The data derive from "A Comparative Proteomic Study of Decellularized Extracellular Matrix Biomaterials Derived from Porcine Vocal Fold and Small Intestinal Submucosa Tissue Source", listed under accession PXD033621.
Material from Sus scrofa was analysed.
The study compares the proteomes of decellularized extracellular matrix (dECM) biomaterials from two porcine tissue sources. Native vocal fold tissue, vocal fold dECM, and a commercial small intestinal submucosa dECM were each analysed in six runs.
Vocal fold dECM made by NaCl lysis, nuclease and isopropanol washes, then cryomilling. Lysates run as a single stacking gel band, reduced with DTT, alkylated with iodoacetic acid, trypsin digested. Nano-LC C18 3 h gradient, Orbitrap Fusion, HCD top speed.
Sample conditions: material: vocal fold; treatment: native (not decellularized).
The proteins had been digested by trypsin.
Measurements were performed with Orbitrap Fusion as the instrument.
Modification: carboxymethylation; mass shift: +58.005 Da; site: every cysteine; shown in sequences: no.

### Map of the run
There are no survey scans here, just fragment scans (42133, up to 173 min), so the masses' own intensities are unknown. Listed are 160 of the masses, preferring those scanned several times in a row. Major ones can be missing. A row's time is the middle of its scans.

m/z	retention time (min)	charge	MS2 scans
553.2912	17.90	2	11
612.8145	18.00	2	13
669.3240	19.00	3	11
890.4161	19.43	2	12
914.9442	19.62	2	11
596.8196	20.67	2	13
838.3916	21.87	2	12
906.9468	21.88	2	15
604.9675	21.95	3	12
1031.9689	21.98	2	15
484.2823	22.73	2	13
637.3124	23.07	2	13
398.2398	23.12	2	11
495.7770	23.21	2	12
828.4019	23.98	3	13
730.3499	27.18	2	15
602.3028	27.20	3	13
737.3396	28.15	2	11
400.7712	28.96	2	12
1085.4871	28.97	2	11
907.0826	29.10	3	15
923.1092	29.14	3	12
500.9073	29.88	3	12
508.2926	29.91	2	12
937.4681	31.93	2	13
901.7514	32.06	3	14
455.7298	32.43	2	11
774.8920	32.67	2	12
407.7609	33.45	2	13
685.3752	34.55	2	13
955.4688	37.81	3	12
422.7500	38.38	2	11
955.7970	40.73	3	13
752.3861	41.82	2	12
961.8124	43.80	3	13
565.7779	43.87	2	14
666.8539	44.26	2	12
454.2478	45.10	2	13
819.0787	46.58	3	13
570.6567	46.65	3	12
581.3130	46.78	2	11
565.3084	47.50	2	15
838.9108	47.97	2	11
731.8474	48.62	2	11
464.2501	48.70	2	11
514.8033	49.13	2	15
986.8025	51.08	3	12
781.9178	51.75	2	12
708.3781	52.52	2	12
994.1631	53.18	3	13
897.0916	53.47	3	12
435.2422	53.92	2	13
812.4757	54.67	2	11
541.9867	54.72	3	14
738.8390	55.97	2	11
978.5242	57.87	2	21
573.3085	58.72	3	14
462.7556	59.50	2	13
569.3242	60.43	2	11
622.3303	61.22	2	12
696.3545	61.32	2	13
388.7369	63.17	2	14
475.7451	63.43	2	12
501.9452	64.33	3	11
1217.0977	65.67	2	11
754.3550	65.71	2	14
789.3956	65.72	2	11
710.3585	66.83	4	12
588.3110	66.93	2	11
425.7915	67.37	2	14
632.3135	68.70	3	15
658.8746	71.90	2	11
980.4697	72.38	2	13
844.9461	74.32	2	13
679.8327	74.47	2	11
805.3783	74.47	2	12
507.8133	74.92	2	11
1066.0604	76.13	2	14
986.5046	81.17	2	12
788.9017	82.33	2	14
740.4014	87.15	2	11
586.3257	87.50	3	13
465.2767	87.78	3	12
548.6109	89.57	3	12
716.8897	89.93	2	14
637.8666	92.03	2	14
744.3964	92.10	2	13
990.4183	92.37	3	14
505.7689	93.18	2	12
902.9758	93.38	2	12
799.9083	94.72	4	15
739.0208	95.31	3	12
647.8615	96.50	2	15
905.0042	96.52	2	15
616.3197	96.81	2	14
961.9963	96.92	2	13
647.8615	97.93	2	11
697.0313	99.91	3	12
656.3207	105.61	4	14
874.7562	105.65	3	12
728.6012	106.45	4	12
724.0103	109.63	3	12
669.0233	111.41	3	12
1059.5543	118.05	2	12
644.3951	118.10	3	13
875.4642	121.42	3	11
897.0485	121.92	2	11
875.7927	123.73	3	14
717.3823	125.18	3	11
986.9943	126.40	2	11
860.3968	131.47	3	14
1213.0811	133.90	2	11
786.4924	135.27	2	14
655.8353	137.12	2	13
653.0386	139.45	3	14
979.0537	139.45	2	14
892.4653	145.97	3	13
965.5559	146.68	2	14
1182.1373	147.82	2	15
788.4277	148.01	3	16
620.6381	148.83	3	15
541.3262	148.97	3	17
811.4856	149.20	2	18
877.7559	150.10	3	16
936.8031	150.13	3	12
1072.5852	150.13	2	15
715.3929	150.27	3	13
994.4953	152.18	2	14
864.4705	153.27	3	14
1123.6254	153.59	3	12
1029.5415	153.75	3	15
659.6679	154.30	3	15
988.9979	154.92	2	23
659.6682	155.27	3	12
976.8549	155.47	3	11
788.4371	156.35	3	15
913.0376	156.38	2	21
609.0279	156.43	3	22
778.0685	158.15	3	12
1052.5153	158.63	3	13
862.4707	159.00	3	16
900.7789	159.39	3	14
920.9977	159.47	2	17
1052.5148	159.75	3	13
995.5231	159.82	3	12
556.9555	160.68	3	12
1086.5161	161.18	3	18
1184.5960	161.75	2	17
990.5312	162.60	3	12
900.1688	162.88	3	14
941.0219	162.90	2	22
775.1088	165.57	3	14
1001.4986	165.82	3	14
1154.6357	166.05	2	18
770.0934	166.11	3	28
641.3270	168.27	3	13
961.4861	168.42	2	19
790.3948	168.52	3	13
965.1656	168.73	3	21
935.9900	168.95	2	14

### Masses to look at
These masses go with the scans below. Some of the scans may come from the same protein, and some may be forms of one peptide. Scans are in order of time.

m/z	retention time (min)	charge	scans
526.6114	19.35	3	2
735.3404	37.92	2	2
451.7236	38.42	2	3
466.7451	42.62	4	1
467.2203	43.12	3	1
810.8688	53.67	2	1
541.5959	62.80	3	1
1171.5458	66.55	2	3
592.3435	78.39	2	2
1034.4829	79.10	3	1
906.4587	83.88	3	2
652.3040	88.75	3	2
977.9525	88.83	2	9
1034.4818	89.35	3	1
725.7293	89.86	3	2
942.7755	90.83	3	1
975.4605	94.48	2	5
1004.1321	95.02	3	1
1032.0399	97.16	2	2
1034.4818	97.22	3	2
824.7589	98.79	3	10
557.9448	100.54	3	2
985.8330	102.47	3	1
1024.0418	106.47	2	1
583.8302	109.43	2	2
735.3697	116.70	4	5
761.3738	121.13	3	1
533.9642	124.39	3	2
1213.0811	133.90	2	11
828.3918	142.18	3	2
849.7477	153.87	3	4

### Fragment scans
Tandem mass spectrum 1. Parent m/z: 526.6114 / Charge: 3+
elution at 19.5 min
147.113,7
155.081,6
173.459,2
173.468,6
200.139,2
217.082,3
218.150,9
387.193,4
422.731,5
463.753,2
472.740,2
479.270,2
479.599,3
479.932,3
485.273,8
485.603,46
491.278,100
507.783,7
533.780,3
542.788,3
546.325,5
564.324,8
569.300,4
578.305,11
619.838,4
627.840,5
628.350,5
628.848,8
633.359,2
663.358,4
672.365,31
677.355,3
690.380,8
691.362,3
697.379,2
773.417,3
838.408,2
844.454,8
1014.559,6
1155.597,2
Best match: [+42.0106]-KSEIGIAM[+15.9949]GSGTAVAK
How sure: 0.30
Alternative assignments: K[+42.0106]SEIGIAM[+15.9949]GSGTAVAK, probability 0.10
The fragments leave the site open.
Fragment ions, taking the likeliest candidate: 147.113 is y1 | 200.139 is y2-H2O | 218.150 is y2 | 387.193 is b3 | 546.325 is y6 | 633.359 is y7 | 672.365 is y8-H2O | 690.380 is y8 | 773.417 is y9-CH4SO | 844.454 is y10-CH4SO | 1014.559 is y12-CH4SO

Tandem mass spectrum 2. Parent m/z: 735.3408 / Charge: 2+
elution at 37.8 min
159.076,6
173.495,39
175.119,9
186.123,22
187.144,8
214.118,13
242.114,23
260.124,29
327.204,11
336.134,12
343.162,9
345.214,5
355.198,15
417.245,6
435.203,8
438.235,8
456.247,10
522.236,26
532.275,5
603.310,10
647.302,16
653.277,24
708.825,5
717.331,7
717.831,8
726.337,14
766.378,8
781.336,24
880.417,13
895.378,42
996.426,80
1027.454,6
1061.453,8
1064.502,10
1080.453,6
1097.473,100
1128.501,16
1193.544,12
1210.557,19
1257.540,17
Best match: TGTLTTNQMSVCR
How sure: 0.99
Alternative assignments: none close
Fragment ions: 159.076 is b2 | 175.119 is y1 | 242.114 is b3-H2O | 260.124 is b3 | 336.134 is y2 | 355.198 is b4-H2O | 435.203 is y3 | 456.247 is b5-H2O | 522.236 is y4 | 647.302 is y11-H2O++ | 653.277 is y5 | 726.337 is prec-H2O++ | 781.336 is y6 | 895.378 is y7 | 996.426 is y8 | 1080.453 is y9-NH3 | 1097.473 is y9 | 1210.557 is y10

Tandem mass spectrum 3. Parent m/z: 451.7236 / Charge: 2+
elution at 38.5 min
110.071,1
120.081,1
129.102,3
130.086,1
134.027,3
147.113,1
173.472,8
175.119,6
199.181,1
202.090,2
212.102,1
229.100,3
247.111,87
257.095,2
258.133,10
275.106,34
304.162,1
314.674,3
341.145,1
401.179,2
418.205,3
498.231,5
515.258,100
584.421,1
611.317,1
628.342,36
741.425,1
Best match: CIIPNER
How sure: 0.99
Alternative assignments: none close
Fragment ions: 134.027 is a1 | 175.119 is y1 | 212.102 is PN internal | 247.111 is a2 | 257.095 is b2-H2O | 258.133 is y4++ | 275.106 is b2 | 304.162 is y2 | 314.674 is y5++ | 341.145 is PNE internal | 401.179 is y3-NH3 | 418.205 is y3 | 498.231 is y4-NH3 | 515.258 is y4 | 611.317 is y5-NH3 | 628.342 is y5 | 741.425 is y6

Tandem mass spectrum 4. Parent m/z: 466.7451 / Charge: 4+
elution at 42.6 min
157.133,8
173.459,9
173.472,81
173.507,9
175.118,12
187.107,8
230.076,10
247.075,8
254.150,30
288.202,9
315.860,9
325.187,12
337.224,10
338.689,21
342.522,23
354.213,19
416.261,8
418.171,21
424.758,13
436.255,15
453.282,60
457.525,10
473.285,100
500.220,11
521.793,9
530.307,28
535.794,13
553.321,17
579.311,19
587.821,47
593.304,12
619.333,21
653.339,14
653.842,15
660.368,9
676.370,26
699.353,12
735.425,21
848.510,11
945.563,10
Best match: not identified

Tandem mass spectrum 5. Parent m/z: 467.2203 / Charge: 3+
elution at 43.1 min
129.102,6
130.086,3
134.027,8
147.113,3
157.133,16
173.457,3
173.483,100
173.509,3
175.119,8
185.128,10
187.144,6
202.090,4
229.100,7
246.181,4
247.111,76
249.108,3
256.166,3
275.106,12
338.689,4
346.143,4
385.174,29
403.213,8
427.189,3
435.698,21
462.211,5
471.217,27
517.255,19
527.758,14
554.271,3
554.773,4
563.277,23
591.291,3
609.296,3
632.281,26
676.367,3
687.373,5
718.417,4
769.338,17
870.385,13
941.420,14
Best match: CLALATHDNPMR
How sure: 0.99
Alternative assignments: none close
Fragment ions: 134.027 is a1 | 157.133 is LA-CO internal | 175.119 is y1 | 185.128 is LA internal | 229.100 is PM internal | 247.111 is a2 | 256.166 is ALA internal | 275.106 is b2 | 346.143 is b3 | 385.174 is y6++ | 403.213 is y3 | 427.189 is y7-NH3++ | 435.698 is y7++ | 462.211 is y8-H2O++ | 471.217 is y8++ | 517.255 is y4 | 527.758 is y9++ | 554.271 is y10-H2O++ | 554.773 is y10-H2O++ M+1 | 563.277 is y10++ | 632.281 is y5 | 769.338 is y6 | 870.385 is y7 | 941.420 is y8

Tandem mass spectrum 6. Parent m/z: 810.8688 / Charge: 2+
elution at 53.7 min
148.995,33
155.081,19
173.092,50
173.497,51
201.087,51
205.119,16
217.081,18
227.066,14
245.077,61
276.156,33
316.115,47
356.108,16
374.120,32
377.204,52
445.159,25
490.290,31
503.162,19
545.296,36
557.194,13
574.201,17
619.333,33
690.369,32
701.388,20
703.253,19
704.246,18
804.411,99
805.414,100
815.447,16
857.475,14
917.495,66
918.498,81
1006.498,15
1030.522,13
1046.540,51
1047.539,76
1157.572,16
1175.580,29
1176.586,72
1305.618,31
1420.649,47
Best match: EGEEEVEETGMRPK with an M+1 precursor
How sure: 0.30
Alternative assignments: none close
Fragment ions: 316.115 is b3 | 445.159 is b4 | 574.201 is b5 | 1046.540 is y9 | 1047.539 is y9 M+1 | 1157.572 is y10-H2O | 1175.580 is y10 | 1176.586 is y10 M+1

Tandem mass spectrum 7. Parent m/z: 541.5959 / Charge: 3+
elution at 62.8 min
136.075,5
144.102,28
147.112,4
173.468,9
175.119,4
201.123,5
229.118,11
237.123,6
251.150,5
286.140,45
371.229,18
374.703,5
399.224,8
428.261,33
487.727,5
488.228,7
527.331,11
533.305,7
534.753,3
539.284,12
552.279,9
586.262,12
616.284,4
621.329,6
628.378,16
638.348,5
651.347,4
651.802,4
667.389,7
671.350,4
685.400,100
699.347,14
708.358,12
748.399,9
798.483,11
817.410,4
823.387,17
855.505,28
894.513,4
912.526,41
Best match: LHYGDLTDSTCLVK
How sure: 0.90
Alternative assignments: none close
Fragment ions: 136.075 is immonium Y | 147.112 is y1 | 251.150 is b2 | 586.262 is b5 | 621.329 is y5 | 671.350 is a6 | 699.347 is b6 | 708.358 is y6 | 823.387 is y7

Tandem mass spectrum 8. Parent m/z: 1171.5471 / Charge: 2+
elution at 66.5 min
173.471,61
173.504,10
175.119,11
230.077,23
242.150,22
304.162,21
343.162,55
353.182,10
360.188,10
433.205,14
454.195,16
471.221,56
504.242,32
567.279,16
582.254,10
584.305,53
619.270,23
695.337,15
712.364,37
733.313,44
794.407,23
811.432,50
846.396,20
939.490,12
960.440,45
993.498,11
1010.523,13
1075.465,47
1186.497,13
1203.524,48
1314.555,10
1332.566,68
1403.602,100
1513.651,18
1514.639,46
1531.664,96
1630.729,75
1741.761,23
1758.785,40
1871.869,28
Best match: NDLQLQVQAEQDNLNDAEER
How sure: 0.99
Alternative assignments: none close
Fragment ions: 175.119 is y1 | 230.077 is b2 | 242.150 is LQ internal | 304.162 is y2 | 343.162 is b3 | 433.205 is y3 | 454.195 is b4-NH3 | 471.221 is b4 | 504.242 is y4 | 567.279 is b5-NH3 | 584.305 is b5 | 619.270 is y5 | 695.337 is b6-NH3 | 712.364 is b6 | 733.313 is y6 | 794.407 is b7-NH3 | 811.432 is b7 | 846.396 is y7 | 939.490 is b8 | 960.440 is y8 | 993.498 is b9-NH3 | 1010.523 is b9 | 1075.465 is y9 | 1186.497 is y10-NH3 | 1203.524 is y10 | 1314.555 is y11-H2O | 1332.566 is y11 | 1403.602 is y12 | 1513.651 is y13-H2O | 1514.639 is y13-NH3 | 1531.664 is y13 | 1630.729 is y14 | 1741.761 is y15-NH3 | 1758.785 is y15 | 1871.869 is y16

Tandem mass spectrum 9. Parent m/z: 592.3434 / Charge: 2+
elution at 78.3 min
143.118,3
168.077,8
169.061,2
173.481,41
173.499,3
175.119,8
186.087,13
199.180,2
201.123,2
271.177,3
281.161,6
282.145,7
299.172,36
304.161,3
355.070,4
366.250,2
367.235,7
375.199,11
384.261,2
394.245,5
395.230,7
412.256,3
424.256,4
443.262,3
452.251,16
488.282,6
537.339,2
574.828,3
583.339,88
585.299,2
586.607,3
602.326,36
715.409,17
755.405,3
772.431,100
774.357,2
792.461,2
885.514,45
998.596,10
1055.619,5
Best match: QGLLGINIAER
How sure: 0.99
Alternative assignments: none close
Fragment ions: 168.077 is b2-H2O | 169.061 is b2-NH3 | 175.119 is y1 | 186.087 is b2 | 271.177 is a3 | 281.161 is b3-H2O | 282.145 is b3-NH3 | 299.172 is b3 | 304.161 is y2 | 375.199 is y3 | 384.261 is a4 | 394.245 is b4-H2O | 395.230 is b4-NH3 | 412.256 is b4 | 443.262 is y8++ | 452.251 is b5-NH3 | 488.282 is y4 | 583.339 is prec-H2O++ | 585.299 is y5-NH3 | 602.326 is y5 | 715.409 is y6 | 755.405 is y7-NH3 | 772.431 is y7 | 792.461 is b8-NH3 | 885.514 is y8 | 998.596 is y9 | 1055.619 is y10

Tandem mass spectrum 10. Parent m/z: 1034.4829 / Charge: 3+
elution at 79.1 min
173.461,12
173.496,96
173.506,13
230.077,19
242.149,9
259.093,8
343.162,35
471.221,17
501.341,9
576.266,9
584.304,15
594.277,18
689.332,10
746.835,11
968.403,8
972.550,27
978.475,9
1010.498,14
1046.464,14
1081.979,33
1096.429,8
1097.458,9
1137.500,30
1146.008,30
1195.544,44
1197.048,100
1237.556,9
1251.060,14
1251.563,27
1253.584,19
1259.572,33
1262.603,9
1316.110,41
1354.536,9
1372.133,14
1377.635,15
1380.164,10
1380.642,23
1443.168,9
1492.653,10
Against scan 8, the neutral mass is about 759.35 Da heavier. Shared peaks include that scan's b2, b3, b4 and b5. Shifted by that mass: scan 8's y6 to 1492.653 (y12 here).
Best match: NDLQLQVQAEQDNLN[+0.9840]DAEERCDQLIK
How sure: 0.90
Alternative assignments: none close
Fragment ions: 230.077 is b2 | 242.149 is LQ internal | 259.093 is EE internal | 343.162 is b3 | 471.221 is b4 | 501.341 is y4 | 584.304 is b5 | 746.835 is y12++ | 1046.464 is y17++ | 1081.979 is y18++ | 1137.500 is y19-NH3++ | 1146.008 is y19++ | 1195.544 is y20++ | 1251.060 is y21-NH3++ | 1251.563 is y21-NH3++ M+1 | 1259.572 is y21++ | 1262.603 is y10 | 1316.110 is y22++ | 1377.635 is y11 | 1492.653 is y12

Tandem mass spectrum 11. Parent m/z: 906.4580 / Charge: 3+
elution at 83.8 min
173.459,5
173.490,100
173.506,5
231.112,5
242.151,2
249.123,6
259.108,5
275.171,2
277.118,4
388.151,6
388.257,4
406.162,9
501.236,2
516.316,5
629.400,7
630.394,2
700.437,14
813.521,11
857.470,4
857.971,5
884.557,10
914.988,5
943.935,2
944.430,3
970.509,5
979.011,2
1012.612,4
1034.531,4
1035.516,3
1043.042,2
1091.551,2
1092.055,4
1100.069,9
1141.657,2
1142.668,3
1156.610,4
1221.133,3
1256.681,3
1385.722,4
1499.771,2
Best match: EFEINQQN[+0.9840]SKIEDEQALALQLQK
How sure: 0.95
Alternative assignments: none close
Fragment ions: 242.151 is LQ internal | 249.123 is a2 | 259.108 is b2-H2O | 275.171 is y2 | 277.118 is b2 | 388.151 is b3-H2O | 388.257 is y3 | 406.162 is b3 | 501.236 is b4-H2O | 516.316 is y4 | 629.400 is y5 | 700.437 is y6 | 813.521 is y7 | 857.470 is y15++ | 857.971 is y15++ M+1 | 884.557 is y8 | 914.988 is y16++ | 970.509 is y17-NH3++ | 979.011 is y17++ | 1012.612 is y9 | 1034.531 is y18-NH3++ | 1043.042 is y18++ | 1091.551 is y19-NH3++ | 1092.055 is y19-NH3++ M+1 | 1100.069 is y19++ | 1141.657 is y10 | 1142.668 is y10 M+1 | 1156.610 is y20++ | 1221.133 is y21++ | 1256.681 is y11 | 1385.722 is y12

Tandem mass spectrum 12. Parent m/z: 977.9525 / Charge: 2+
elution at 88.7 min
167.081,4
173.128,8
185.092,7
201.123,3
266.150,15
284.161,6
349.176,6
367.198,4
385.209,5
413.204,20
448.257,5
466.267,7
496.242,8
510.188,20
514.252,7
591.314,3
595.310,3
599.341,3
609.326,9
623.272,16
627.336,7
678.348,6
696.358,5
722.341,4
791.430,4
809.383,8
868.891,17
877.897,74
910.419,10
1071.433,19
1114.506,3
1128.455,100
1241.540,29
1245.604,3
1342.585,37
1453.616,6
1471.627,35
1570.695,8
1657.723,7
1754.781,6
Best match: SLPSVETLGCTSVICSDK
How sure: 0.99
Alternative assignments: none close
Fragment ions: 167.081 is PS-H2O internal | 173.128 is a2 | 185.092 is PS internal | 201.123 is b2 | 266.150 is PSV-H2O internal | 284.161 is PSV internal | 349.176 is y3 | 367.198 is b4-H2O | 385.209 is b4 | 413.204 is PSVE internal | 466.267 is b5-H2O | 510.188 is y4 | 514.252 is PSVET internal | 595.310 is b6-H2O | 623.272 is y5 | 627.336 is PSVETL internal | 696.358 is b7-H2O | 722.341 is y6 | 868.891 is y16-H2O++ | 877.897 is y16++ | 910.419 is y8 | 1071.433 is y9 | 1128.455 is y10 | 1241.540 is y11 | 1342.585 is y12 | 1453.616 is y13-H2O | 1471.627 is y13 | 1570.695 is y14 | 1657.723 is y15 | 1754.781 is y16

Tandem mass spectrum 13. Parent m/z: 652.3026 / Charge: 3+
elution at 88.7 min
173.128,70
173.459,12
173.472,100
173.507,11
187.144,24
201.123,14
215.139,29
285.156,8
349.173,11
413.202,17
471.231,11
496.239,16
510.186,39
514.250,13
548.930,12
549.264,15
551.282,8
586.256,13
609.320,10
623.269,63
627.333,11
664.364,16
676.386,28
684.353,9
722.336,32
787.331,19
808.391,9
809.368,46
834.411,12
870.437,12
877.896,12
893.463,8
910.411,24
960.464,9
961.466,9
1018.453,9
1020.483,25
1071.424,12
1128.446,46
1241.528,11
The same neutral mass as scan 12, at another charge and at about the same time. Recurring here: that scan's y4, y5, y6, y8, y9, y10, y11 and y16++.
Best match: SLPSVETLGCTSVICSDK
How sure: 0.95
Alternative assignments: SLPSEVTLGCTSVICSDK, probability 0.05
The peaks leave doubt about the order of one residue pair.
Fragment ions, taking the likeliest candidate: 173.128 is a2 | 187.144 is TL-CO internal | 201.123 is b2 | 215.139 is TL internal | 349.173 is y3 | 413.202 is PSVE internal | 510.186 is y4 | 514.250 is PSVET internal | 623.269 is y5 | 627.333 is PSVETL internal | 722.336 is y6 | 809.368 is y7 | 877.896 is y16++ | 910.411 is y8 | 1071.424 is y9 | 1128.446 is y10 | 1241.528 is y11

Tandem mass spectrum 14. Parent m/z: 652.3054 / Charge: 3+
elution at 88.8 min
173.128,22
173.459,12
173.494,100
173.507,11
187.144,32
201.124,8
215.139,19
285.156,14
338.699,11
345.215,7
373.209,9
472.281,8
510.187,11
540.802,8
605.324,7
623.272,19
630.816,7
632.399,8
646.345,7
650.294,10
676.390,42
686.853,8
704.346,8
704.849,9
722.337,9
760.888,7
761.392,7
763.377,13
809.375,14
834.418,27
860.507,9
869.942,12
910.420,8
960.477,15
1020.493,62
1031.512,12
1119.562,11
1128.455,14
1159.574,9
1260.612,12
The same neutral mass as scan 12, at another charge and at about the same time. Recurring here: scan 12's b2, y4, y5, y6, y8 and y10.
Best match: SLPSVETLGCTSVICSDK
How sure: 0.90
Alternative assignments: none close
Fragment ions: 173.128 is a2 | 201.124 is b2 | 510.187 is y4 | 623.272 is y5 | 722.337 is y6 | 809.375 is y7 | 910.420 is y8 | 1128.455 is y10

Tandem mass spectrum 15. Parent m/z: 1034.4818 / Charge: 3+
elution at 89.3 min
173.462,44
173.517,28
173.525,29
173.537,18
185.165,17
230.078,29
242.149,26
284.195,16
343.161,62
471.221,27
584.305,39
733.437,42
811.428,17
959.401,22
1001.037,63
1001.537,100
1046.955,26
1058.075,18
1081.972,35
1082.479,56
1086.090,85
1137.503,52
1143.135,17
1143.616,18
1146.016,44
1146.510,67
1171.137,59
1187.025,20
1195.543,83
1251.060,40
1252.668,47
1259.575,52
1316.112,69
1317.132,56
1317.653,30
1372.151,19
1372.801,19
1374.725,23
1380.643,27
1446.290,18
Best match: NDLQLQVQAEQDN[+0.9840]LNDAEERCDQLIK
How sure: 0.40
Alternative assignments: NDLQLQVQAEQDNLN[+0.9840]DAEERCDQLIK, probability 0.35
The fragments leave the site open.
Fragment ions, taking the likeliest candidate: 230.078 is b2 | 343.161 is b3 | 471.221 is b4 | 584.305 is b5 | 811.428 is b7 | 1081.972 is y18++ | 1082.479 is y18++ M+1 | 1137.503 is y19-NH3++ | 1146.016 is y19++ | 1146.510 is y19++ M+1 | 1187.025 is y20-NH3++ | 1195.543 is y20++ | 1251.060 is y21-NH3++ | 1259.575 is y21++ | 1316.112 is y22++

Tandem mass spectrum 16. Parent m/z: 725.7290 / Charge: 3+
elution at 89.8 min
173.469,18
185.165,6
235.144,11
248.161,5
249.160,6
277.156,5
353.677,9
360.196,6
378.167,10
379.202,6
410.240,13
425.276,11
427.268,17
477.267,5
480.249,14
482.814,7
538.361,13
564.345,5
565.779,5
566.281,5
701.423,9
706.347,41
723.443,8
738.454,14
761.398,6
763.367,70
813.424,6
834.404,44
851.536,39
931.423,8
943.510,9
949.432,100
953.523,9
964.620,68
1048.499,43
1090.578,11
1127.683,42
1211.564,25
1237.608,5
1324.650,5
Best match: KIGQPTLLLYVDAGPETMTK
How sure: 0.99
Alternative assignments: none close
Fragment ions: 248.161 is y2 | 249.160 is LY-CO internal | 277.156 is LY internal | 353.677 is y6++ | 378.167 is YVD internal | 379.202 is y3 | 410.240 is b4-NH3 | 425.276 is PTLL internal | 427.268 is b4 | 480.249 is y4 | 482.814 is b9++ | 538.361 is PTLLL internal | 564.345 is b10++ | 701.423 is PTLLLY internal | 706.347 is y6 | 738.454 is b7 | 763.367 is y7 | 834.404 is y8 | 851.536 is b8 | 931.423 is y9-H2O | 949.432 is y9 | 964.620 is b9 | 1048.499 is y10 | 1127.683 is b10 | 1211.564 is y11 | 1324.650 is y12

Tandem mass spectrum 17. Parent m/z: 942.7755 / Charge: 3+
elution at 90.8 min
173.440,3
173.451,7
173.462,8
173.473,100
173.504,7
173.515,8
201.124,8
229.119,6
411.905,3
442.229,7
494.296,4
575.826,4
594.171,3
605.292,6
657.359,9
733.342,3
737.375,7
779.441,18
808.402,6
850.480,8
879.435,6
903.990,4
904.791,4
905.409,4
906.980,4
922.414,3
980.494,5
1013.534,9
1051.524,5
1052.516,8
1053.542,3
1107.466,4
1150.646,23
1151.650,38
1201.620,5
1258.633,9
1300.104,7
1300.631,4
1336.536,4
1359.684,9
Best match: VEGDTCSLNEFTITGSTYAPIGEVHK
How sure: 0.90
Alternative assignments: none close
Fragment ions: 201.124 is a2 | 229.119 is b2 | 779.441 is y7 | 850.480 is y8 | 1013.534 is y9 | 1201.620 is y11 | 1258.633 is y12 | 1336.536 is b12-H2O | 1359.684 is y13

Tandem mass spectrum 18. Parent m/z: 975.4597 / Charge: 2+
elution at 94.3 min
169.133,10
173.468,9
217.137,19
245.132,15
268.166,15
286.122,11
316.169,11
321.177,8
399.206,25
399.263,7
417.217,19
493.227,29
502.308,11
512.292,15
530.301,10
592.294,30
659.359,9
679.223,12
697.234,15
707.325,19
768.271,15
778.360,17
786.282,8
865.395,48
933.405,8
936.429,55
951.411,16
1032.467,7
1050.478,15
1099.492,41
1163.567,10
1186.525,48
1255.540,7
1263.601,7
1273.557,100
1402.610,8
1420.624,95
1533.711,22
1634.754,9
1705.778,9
Best match: LMATLFSSYASADVGDSSK
How sure: 0.99
Alternative assignments: none close
Fragment ions: 217.137 is a2 | 245.132 is b2 | 316.169 is b3 | 321.177 is y3 | 399.206 is b4-H2O | 417.217 is b4 | 493.227 is y5 | 502.308 is a5 | 512.292 is b5-H2O | 530.301 is b5 | 592.294 is y6 | 659.359 is b6-H2O | 707.325 is y7 | 778.360 is y8 | 865.395 is y9 | 936.429 is y10 | 1099.492 is y11 | 1186.525 is y12 | 1255.540 is y13-H2O | 1273.557 is y13 | 1402.610 is y14-H2O | 1420.624 is y14 | 1533.711 is y15 | 1634.754 is y16

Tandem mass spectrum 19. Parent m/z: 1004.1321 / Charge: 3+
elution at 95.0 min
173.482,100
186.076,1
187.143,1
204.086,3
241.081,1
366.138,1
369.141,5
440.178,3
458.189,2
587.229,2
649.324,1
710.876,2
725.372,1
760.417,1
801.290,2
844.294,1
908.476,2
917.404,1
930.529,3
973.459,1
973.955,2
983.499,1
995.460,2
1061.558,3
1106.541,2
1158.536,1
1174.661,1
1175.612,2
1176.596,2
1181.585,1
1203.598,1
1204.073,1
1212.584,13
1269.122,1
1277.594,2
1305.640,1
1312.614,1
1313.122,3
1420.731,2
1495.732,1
Best match: EEQAEPDGTEDADKSAYLMGLNSADLLK
How sure: 0.90
Alternative assignments: none close
Fragment ions: 187.143 is y3++ | 241.081 is b2-H2O | 369.141 is b3-H2O | 440.178 is b4-H2O | 458.189 is b4 | 587.229 is b5 | 760.417 is y7 | 930.529 is y9 | 1061.558 is y10 | 1106.541 is y21++ | 1174.661 is y11 | 1203.598 is y23-H2O++ | 1204.073 is y23-NH3++ | 1212.584 is y23++ | 1312.614 is y25++ | 1313.122 is y25++ M+1

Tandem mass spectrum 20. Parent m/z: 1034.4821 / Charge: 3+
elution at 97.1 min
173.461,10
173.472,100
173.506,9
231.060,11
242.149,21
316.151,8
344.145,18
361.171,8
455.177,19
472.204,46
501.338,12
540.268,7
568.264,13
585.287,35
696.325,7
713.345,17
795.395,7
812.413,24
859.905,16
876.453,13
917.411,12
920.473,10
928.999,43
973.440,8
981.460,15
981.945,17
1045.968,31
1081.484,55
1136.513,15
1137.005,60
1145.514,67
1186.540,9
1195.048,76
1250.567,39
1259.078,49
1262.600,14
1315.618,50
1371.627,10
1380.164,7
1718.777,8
Best match: N[+0.9840]DLQLQVQAEQDNLNDAEERCDQLIK
How sure: 0.95
Alternative assignments: none close
Fragment ions: 231.060 is b2 | 242.149 is LQ internal | 316.151 is a3 | 344.145 is b3 | 455.177 is b4-NH3 | 472.204 is b4 | 501.338 is y4 | 568.264 is b5-NH3 | 585.287 is b5 | 696.325 is b6-NH3 | 713.345 is b6 | 795.395 is b7-NH3 | 812.413 is b7 | 859.905 is y14++ | 917.411 is y15++ | 1045.968 is y17++ | 1081.484 is y18++ | 1136.513 is y19-H2O++ | 1137.005 is y19-NH3++ | 1145.514 is y19++ | 1186.540 is y20-NH3++ | 1195.048 is y20++ | 1250.567 is y21-NH3++ | 1259.078 is y21++ | 1262.600 is y10 | 1315.618 is y22++

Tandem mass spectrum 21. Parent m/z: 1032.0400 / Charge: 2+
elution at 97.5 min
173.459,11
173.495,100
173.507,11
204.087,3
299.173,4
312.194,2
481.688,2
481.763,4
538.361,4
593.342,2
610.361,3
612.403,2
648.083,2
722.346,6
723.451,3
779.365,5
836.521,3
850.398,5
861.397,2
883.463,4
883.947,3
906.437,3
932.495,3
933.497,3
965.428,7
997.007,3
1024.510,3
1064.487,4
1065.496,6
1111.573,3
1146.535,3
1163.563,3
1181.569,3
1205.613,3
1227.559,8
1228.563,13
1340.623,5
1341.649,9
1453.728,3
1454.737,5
Best match: IGQPTLLLYVDAGPETM[+15.9949]TK
How sure: 0.99
Alternative assignments: none close
Fragment ions: 299.173 is b3 | 312.194 is PTL internal | 538.361 is PTLLL internal | 610.361 is b6 | 722.346 is y6 | 723.451 is b7 | 779.365 is y7 | 836.521 is b8 | 850.398 is y8 | 965.428 is y9 | 1064.487 is y10 | 1163.563 is y11-CH4SO | 1227.559 is y11 | 1340.623 is y12 | 1453.728 is y13 | 1454.737 is y13 M+1

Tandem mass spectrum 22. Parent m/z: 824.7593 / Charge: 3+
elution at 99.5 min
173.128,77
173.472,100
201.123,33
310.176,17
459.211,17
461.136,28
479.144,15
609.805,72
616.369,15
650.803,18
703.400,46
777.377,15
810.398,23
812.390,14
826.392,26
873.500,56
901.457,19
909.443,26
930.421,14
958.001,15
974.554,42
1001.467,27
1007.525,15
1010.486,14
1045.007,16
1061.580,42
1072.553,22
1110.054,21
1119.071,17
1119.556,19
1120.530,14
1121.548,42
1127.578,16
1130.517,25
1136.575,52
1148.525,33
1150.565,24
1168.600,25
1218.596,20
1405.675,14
Best match: TVEEVLGHFGVNESTGLSLEQVK
How sure: 0.90
Alternative assignments: none close
Fragment ions: 173.128 is a2 | 201.123 is b2 | 459.211 is b4 | 616.369 is y5 | 703.400 is y6 | 873.500 is y8 | 901.457 is y17++ | 958.001 is y18++ | 974.554 is y9 | 1007.525 is y19++ | 1061.580 is y10 | 1127.578 is y21-H2O++ | 1136.575 is y21++ | 1168.600 is b11

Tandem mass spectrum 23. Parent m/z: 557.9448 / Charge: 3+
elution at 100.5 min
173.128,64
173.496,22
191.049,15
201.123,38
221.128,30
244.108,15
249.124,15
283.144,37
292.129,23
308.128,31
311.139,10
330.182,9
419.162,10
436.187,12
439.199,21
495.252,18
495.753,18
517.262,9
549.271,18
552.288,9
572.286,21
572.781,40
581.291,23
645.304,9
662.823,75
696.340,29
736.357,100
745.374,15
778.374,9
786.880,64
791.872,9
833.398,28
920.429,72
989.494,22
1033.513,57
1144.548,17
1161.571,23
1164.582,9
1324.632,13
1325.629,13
Best match: VTFYQLSHFLQCK
How sure: 0.99
Alternative assignments: none close
Fragment ions: 173.128 is a2 | 201.123 is b2 | 221.128 is TF-CO internal | 249.124 is TF internal | 283.144 is FY-CO internal | 292.129 is YQ internal | 308.128 is y2 | 311.139 is FY internal | 330.182 is b3-H2O | 419.162 is y3-NH3 | 436.187 is y3 | 439.199 is FYQ internal | 517.262 is y8++ | 549.271 is y4 | 572.286 is y9-H2O++ | 572.781 is y9-NH3++ | 581.291 is y9++ | 662.823 is y10++ | 696.340 is y5 | 736.357 is y11++ | 778.374 is y12-NH3++ | 786.880 is y12++ | 833.398 is y6 | 920.429 is y7 | 1033.513 is y8 | 1144.548 is y9-NH3 | 1161.571 is y9 | 1324.632 is y10 | 1325.629 is y10 M+1

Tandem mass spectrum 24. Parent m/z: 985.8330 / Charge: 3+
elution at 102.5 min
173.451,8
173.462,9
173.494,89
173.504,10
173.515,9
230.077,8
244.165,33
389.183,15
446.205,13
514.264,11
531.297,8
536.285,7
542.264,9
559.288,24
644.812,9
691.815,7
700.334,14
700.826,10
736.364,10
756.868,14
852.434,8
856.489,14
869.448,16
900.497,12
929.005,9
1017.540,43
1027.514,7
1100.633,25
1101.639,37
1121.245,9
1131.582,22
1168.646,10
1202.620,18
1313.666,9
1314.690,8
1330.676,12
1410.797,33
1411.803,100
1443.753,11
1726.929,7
Best match: DNVNANKGTLEDQIIQANPALEAFGNAK
How sure: 0.90
Alternative assignments: none close
Fragment ions: 230.077 is b2 | 514.264 is b10++ | 536.285 is y5 | 691.815 is b13-NH3++ | 700.334 is b13++ | 736.364 is y7 | 756.868 is b14++ | 1017.540 is y10 | 1027.514 is b10 | 1131.582 is y11 | 1202.620 is y12 | 1330.676 is y13 | 1443.753 is y14
Likely also present: IGPYQPNVPVGIDYVIPK, charge 2, m/z 985.04; its peaks: 244.165 is y2 | 559.288 is b5 | 869.448 is b8 | 1100.633 is y10 | 1410.797 is y13

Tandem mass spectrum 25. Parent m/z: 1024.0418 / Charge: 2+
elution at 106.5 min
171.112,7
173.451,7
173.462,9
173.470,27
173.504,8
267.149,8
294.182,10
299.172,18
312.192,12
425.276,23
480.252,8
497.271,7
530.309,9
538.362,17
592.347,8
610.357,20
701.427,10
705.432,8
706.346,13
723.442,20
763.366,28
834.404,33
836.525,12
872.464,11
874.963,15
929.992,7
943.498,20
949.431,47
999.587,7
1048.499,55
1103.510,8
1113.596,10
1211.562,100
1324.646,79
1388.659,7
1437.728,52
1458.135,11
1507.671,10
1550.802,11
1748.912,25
Against scan 21, this peptide measures about 16.00 Da lighter. Shared peaks include that scan's b3, b6, b7 and b8. Shifted by that mass: scan 21's y6 to 706.346, y7 to 763.366, y8 to 834.404, y9 to 949.431, y10 to 1048.499.
Best match: IGQPTLLLYVDAGPETMTK
How sure: 0.99
Alternative assignments: none close
Fragment ions: 171.112 is b2 | 294.182 is PTL-H2O internal | 299.172 is b3 | 312.192 is PTL internal | 425.276 is PTLL internal | 480.252 is y4 | 497.271 is b5 | 538.362 is PTLLL internal | 592.347 is b6-H2O | 610.357 is b6 | 701.427 is PTLLLY internal | 705.432 is b7-H2O | 706.346 is y6 | 723.442 is b7 | 763.366 is y7 | 834.404 is y8 | 836.525 is b8 | 874.963 is y16++ | 929.992 is y17-H2O++ | 949.431 is y9 | 999.587 is b9 | 1048.499 is y10 | 1211.562 is y11 | 1324.646 is y12 | 1437.728 is y13 | 1550.802 is y14 | 1748.912 is y16

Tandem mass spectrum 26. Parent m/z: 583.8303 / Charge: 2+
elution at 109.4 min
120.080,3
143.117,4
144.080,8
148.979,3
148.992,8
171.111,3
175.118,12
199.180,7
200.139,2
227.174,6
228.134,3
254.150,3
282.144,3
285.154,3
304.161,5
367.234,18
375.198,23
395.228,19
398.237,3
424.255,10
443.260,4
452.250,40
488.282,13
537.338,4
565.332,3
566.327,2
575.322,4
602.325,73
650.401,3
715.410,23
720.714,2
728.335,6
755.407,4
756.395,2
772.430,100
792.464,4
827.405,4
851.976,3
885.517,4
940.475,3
Compared with scan 9, this peptide measures about 17.03 Da lighter. Recurring here: that scan's y2, y3, y4, y5, y6, y7, y8 and y8++. Moved by the same mass: that scan's b3 to 282.144, b4 to 395.228.
Best match: [-17.0265]-QGLLGINIAER
How sure: 0.99
Alternative assignments: none close
Fragment ions: 143.117 is GL-CO internal | 171.111 is GL internal | 175.118 is y1 | 199.180 is LL-CO internal | 200.139 is IN-CO internal | 227.174 is LL internal | 228.134 is IN internal | 254.150 is a3 | 282.144 is b3 | 285.154 is GIN internal | 304.161 is y2 | 367.234 is a4 | 375.198 is y3 | 395.228 is b4 | 398.237 is LGIN internal | 424.255 is a5 | 443.260 is y8++ | 452.250 is b5 | 488.282 is y4 | 537.338 is a6 | 565.332 is b6 | 575.322 is prec-NH3++ | 602.325 is y5 | 715.410 is y6 | 755.407 is y7-NH3 | 772.430 is y7 | 792.464 is b8 | 885.517 is y8

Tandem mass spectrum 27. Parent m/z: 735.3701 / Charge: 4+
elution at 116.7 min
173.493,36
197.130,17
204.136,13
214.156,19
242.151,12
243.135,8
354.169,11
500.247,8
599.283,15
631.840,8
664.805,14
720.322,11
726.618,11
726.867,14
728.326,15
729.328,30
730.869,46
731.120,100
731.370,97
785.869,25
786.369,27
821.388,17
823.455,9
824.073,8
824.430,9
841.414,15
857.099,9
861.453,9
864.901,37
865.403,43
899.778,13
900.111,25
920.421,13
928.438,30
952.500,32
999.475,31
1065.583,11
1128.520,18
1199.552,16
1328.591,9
Best match: QLEVEKLELQSALEEAEASLEHEEGK
How sure: 0.99
Alternative assignments: none close
Fragment ions: 204.136 is y2 | 214.156 is a2 | 242.151 is b2 | 243.135 is LE internal | 354.169 is b3-NH3 | 500.247 is y9++ | 599.283 is y5 | 664.805 is y12++ | 720.322 is y13-H2O++ | 728.326 is y6 | 729.328 is y13++ | 730.869 is prec-H2O++++ | 731.120 is prec-NH3++++ | 731.370 is prec-NH3++++ M+1 | 785.869 is y14++ | 786.369 is y14++ M+1 | 821.388 is y15++ | 823.455 is b7-NH3 | 841.414 is y7 | 861.453 is b15-H2O++ | 864.901 is y16++ | 865.403 is y16++ M+1 | 899.778 is y24+++ | 900.111 is y24+++ M+1 | 920.421 is y17-NH3++ | 928.438 is y8 | 952.500 is b8-NH3 | 999.475 is y9 | 1065.583 is b9-NH3 | 1128.520 is y10 | 1199.552 is y11 | 1328.591 is y12

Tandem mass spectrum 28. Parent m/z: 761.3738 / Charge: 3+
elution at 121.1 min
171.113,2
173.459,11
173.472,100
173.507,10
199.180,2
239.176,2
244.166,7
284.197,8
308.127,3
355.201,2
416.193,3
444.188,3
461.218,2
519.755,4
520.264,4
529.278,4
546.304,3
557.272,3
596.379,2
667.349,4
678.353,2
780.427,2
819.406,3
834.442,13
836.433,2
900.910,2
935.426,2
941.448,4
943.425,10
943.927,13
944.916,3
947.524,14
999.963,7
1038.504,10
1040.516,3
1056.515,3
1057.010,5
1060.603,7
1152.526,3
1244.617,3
Best match: GLLLSCIEDKNPCIFFEPK
How sure: 0.99
Alternative assignments: none close
Fragment ions: 171.113 is b2 | 244.166 is y2 | 284.197 is b3 | 355.201 is y3-H2O | 519.755 is y8++ | 557.272 is b10-NH3++ | 667.349 is y5 | 780.427 is y6 | 819.406 is y13++ | 941.448 is y7 | 943.425 is y15++ | 943.927 is y15++ M+1 | 999.963 is y16++ | 1038.504 is y8 | 1056.515 is y17++ | 1057.010 is y17++ M+1 | 1152.526 is y9 | 1244.617 is b11
Likely also present: FGANAILGVSLAVCK, charge 2, m/z 760.91; its peaks: 308.127 is y2 | 461.218 is b5 | 678.353 is y6 | 834.442 is y8 | 947.524 is y9 | 1060.603 is y10

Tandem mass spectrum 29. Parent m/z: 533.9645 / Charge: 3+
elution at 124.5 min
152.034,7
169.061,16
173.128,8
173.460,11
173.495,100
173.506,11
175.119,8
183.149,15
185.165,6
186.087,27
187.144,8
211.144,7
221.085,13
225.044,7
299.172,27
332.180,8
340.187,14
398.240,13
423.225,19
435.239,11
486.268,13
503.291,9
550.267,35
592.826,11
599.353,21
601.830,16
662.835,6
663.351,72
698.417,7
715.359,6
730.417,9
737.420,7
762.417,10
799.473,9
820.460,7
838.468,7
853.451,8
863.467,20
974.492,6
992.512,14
Best match: GQLVPLETVLDM[+15.9949]LR
How sure: 0.99
Alternative assignments: none close
Fragment ions: 169.061 is b2-NH3 | 175.119 is y1 | 183.149 is PL-CO internal | 186.087 is b2 | 211.144 is PL internal | 299.172 is b3 | 332.180 is y5++ | 340.187 is PLE internal | 398.240 is b4 | 435.239 is y3 | 486.268 is y4-CH4SO | 550.267 is y4 | 592.826 is y10-H2O++ | 599.353 is y5-CH4SO | 601.830 is y10++ | 663.351 is y5 | 698.417 is y6-CH4SO | 737.420 is b7 | 762.417 is y6 | 799.473 is y7-CH4SO | 820.460 is b8-H2O | 838.468 is b8 | 863.467 is y7 | 974.492 is y8-H2O | 992.512 is y8

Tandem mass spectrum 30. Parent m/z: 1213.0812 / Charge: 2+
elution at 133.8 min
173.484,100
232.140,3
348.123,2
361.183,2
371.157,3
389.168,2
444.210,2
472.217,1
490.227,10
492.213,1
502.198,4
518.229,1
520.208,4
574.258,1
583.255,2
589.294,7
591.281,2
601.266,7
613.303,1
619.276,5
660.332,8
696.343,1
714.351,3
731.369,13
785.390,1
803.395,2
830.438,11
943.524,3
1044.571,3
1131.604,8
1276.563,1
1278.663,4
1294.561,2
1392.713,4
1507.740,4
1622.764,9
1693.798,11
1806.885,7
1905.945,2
Best match: TASEMVLADDNFSTIVAAVEEGR
How sure: 0.99
Alternative assignments: none close
Fragment ions: 232.140 is y2 | 348.123 is SEM internal | 361.183 is y3 | 371.157 is b4-H2O | 389.168 is b4 | 472.217 is y4-H2O | 490.227 is y4 | 492.213 is a5 | 502.198 is b5-H2O | 520.208 is b5 | 589.294 is y5 | 591.281 is a6 | 601.266 is b6-H2O | 619.276 is b6 | 660.332 is y6 | 714.351 is b7-H2O | 731.369 is y7 | 785.390 is b8-H2O | 803.395 is b8 | 830.438 is y8 | 943.524 is y9 | 1044.571 is y10 | 1131.604 is y11 | 1276.563 is b12-H2O | 1278.663 is y12 | 1294.561 is b12 | 1392.713 is y13 | 1507.740 is y14 | 1622.764 is y15 | 1693.798 is y16 | 1806.885 is y17 | 1905.945 is y18

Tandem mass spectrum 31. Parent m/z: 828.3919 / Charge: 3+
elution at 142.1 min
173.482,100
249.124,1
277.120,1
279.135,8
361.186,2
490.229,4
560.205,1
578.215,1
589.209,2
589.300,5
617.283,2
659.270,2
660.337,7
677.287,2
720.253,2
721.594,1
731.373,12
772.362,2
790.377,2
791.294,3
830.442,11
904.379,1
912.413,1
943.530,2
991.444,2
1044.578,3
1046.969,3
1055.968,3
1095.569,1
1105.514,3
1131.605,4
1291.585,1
Compared with scan 30, the neutral mass is about 58.01 Da heavier. Recurring here: that scan's y4, y5, y6, y7, y8, y9, y10 and y11. Shifted by that mass: that scan's b5 to 578.215, b6 to 677.287.
Best match: [+42.0106]-TASEM[+15.9949]VLADDNFSTIVAAVEEGR
How sure: 0.80
Alternative assignments: none close
Fragment ions: 361.186 is y3 | 490.229 is y4 | 560.205 is b5-H2O | 578.215 is b5 | 589.300 is y5 | 659.270 is b6-H2O | 660.337 is y6 | 677.287 is b6 | 731.373 is y7 | 772.362 is b7-H2O | 790.377 is b7 | 830.442 is y8 | 943.530 is y9 | 1044.578 is y10 | 1131.605 is y11

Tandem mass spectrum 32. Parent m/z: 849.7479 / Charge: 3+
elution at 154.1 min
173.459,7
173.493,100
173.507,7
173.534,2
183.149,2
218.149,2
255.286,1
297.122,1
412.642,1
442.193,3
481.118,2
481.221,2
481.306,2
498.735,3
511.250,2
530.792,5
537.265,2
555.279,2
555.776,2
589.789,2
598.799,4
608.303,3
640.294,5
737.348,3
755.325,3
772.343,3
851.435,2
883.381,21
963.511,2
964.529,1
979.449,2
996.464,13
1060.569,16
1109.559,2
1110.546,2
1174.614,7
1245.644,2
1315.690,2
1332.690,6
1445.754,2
Best match: no confident match

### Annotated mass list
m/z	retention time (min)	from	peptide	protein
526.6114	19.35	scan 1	[+42.0106]-KSEIGIAM[+15.9949]GSGTAVAK (only a guess)	ATP2A2, if the peptide is right
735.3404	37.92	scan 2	TGTLTTNQMSVCR	ATP2A2 (or a close relative)
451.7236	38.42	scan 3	CIIPNER	Myosin-6 (A0A8D1Y1Z4)
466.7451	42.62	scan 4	no label	-
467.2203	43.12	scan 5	CLALATHDNPMR	ATP2A2
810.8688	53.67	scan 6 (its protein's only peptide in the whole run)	EGEEEVEETGMRPK with an M+1 precursor (only a guess)	PDCD11, if the peptide is right (rests on one peptide)
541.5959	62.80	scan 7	LHYGDLTDSTCLVK	GMDS
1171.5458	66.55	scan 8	NDLQLQVQAEQDNLNDAEER	Myosin-6 (A0A8D1Y1Z4)
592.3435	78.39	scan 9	QGLLGINIAER	ACADL
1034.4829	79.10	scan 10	NDLQLQVQAEQDNLN[+0.9840]DAEERCDQLIK	Myosin-6 (A0A8D1Y1Z4)
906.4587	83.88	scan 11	EFEINQQN[+0.9840]SKIEDEQALALQLQK	Myosin-6 (A0A8D1Y1Z4)
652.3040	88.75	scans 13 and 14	SLPSVETLGCTSVICSDK	ATP2A2 (or a close relative)
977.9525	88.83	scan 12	SLPSVETLGCTSVICSDK	ATP2A2 (or a close relative)
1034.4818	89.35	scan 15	NDLQLQVQAEQDN[+0.9840]LNDAEERCDQLIK (only a guess)	Myosin-6 (A0A8D1Y1Z4), if the peptide is right
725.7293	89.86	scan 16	KIGQPTLLLYVDAGPETMTK	AK1
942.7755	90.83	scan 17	VEGDTCSLNEFTITGSTYAPIGEVHK	ATP2A2
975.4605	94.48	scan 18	LMATLFSSYASADVGDSSK	Myosin-6 (A0A8D1Y1Z4)
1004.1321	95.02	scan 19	EEQAEPDGTEDADKSAYLMGLNSADLLK	Myosin-6 (A0A8D1Y1Z4)
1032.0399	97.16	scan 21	IGQPTLLLYVDAGPETM[+15.9949]TK	AK1
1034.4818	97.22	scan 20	N[+0.9840]DLQLQVQAEQDNLNDAEERCDQLIK	Myosin-6 (A0A8D1Y1Z4)
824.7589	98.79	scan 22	TVEEVLGHFGVNESTGLSLEQVK	ATP2A2
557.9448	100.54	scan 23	VTFYQLSHFLQCK	ATP2A2
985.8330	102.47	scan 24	DNVNANKGTLEDQIIQANPALEAFGNAK	Myosin-6 (A0A8D1Y1Z4)
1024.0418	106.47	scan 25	IGQPTLLLYVDAGPETMTK	AK1
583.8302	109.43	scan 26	[-17.0265]-QGLLGINIAER	ACADL
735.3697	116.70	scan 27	QLEVEKLELQSALEEAEASLEHEEGK	Myosin-6 (A0A8D1Y1Z4)
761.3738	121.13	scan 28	GLLLSCIEDKNPCIFFEPK	BCKDHB
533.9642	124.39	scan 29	GQLVPLETVLDM[+15.9949]LR	AK1
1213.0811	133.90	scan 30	TASEMVLADDNFSTIVAAVEEGR	ATP2A2
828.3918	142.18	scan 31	[+42.0106]-TASEM[+15.9949]VLADDNFSTIVAAVEEGR (uncertain)	ATP2A2, if the peptide is right
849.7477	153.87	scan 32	no label	-

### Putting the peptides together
- Scans 2, 5, 12, 13, 14, 17, 22, 23 and 30: 7 peptides of Sarcoplasmic/endoplasmic reticulum calcium ATPase 2 (ATP2A2, P11607). These scans cover residues 8-30, 335-365, 372-397, 560-571, 728-750 and 864-876 of its 1042 residues. 2 of the peptides could also come from a close relative. Scans 1 and 31 may belong here too.
- Scans 3, 8, 10, 11, 18, 19, 20, 24 and 27: 8 peptides of Myosin-6 (LOC100736765, A0A8D1Y1Z4). These scans cover residues 208-235, 371-398, 617-635, 674-680, 887-912, 1086-1108 and 1534-1559 of its 1998 residues. Scan 15 may belong here too.
- Scans 16, 21, 25 and 29: 3 peptides of Adenylate kinase isoenzyme 1 (AK1, P00571). These scans cover residues 64-77 and 108-127 of its 194 residues.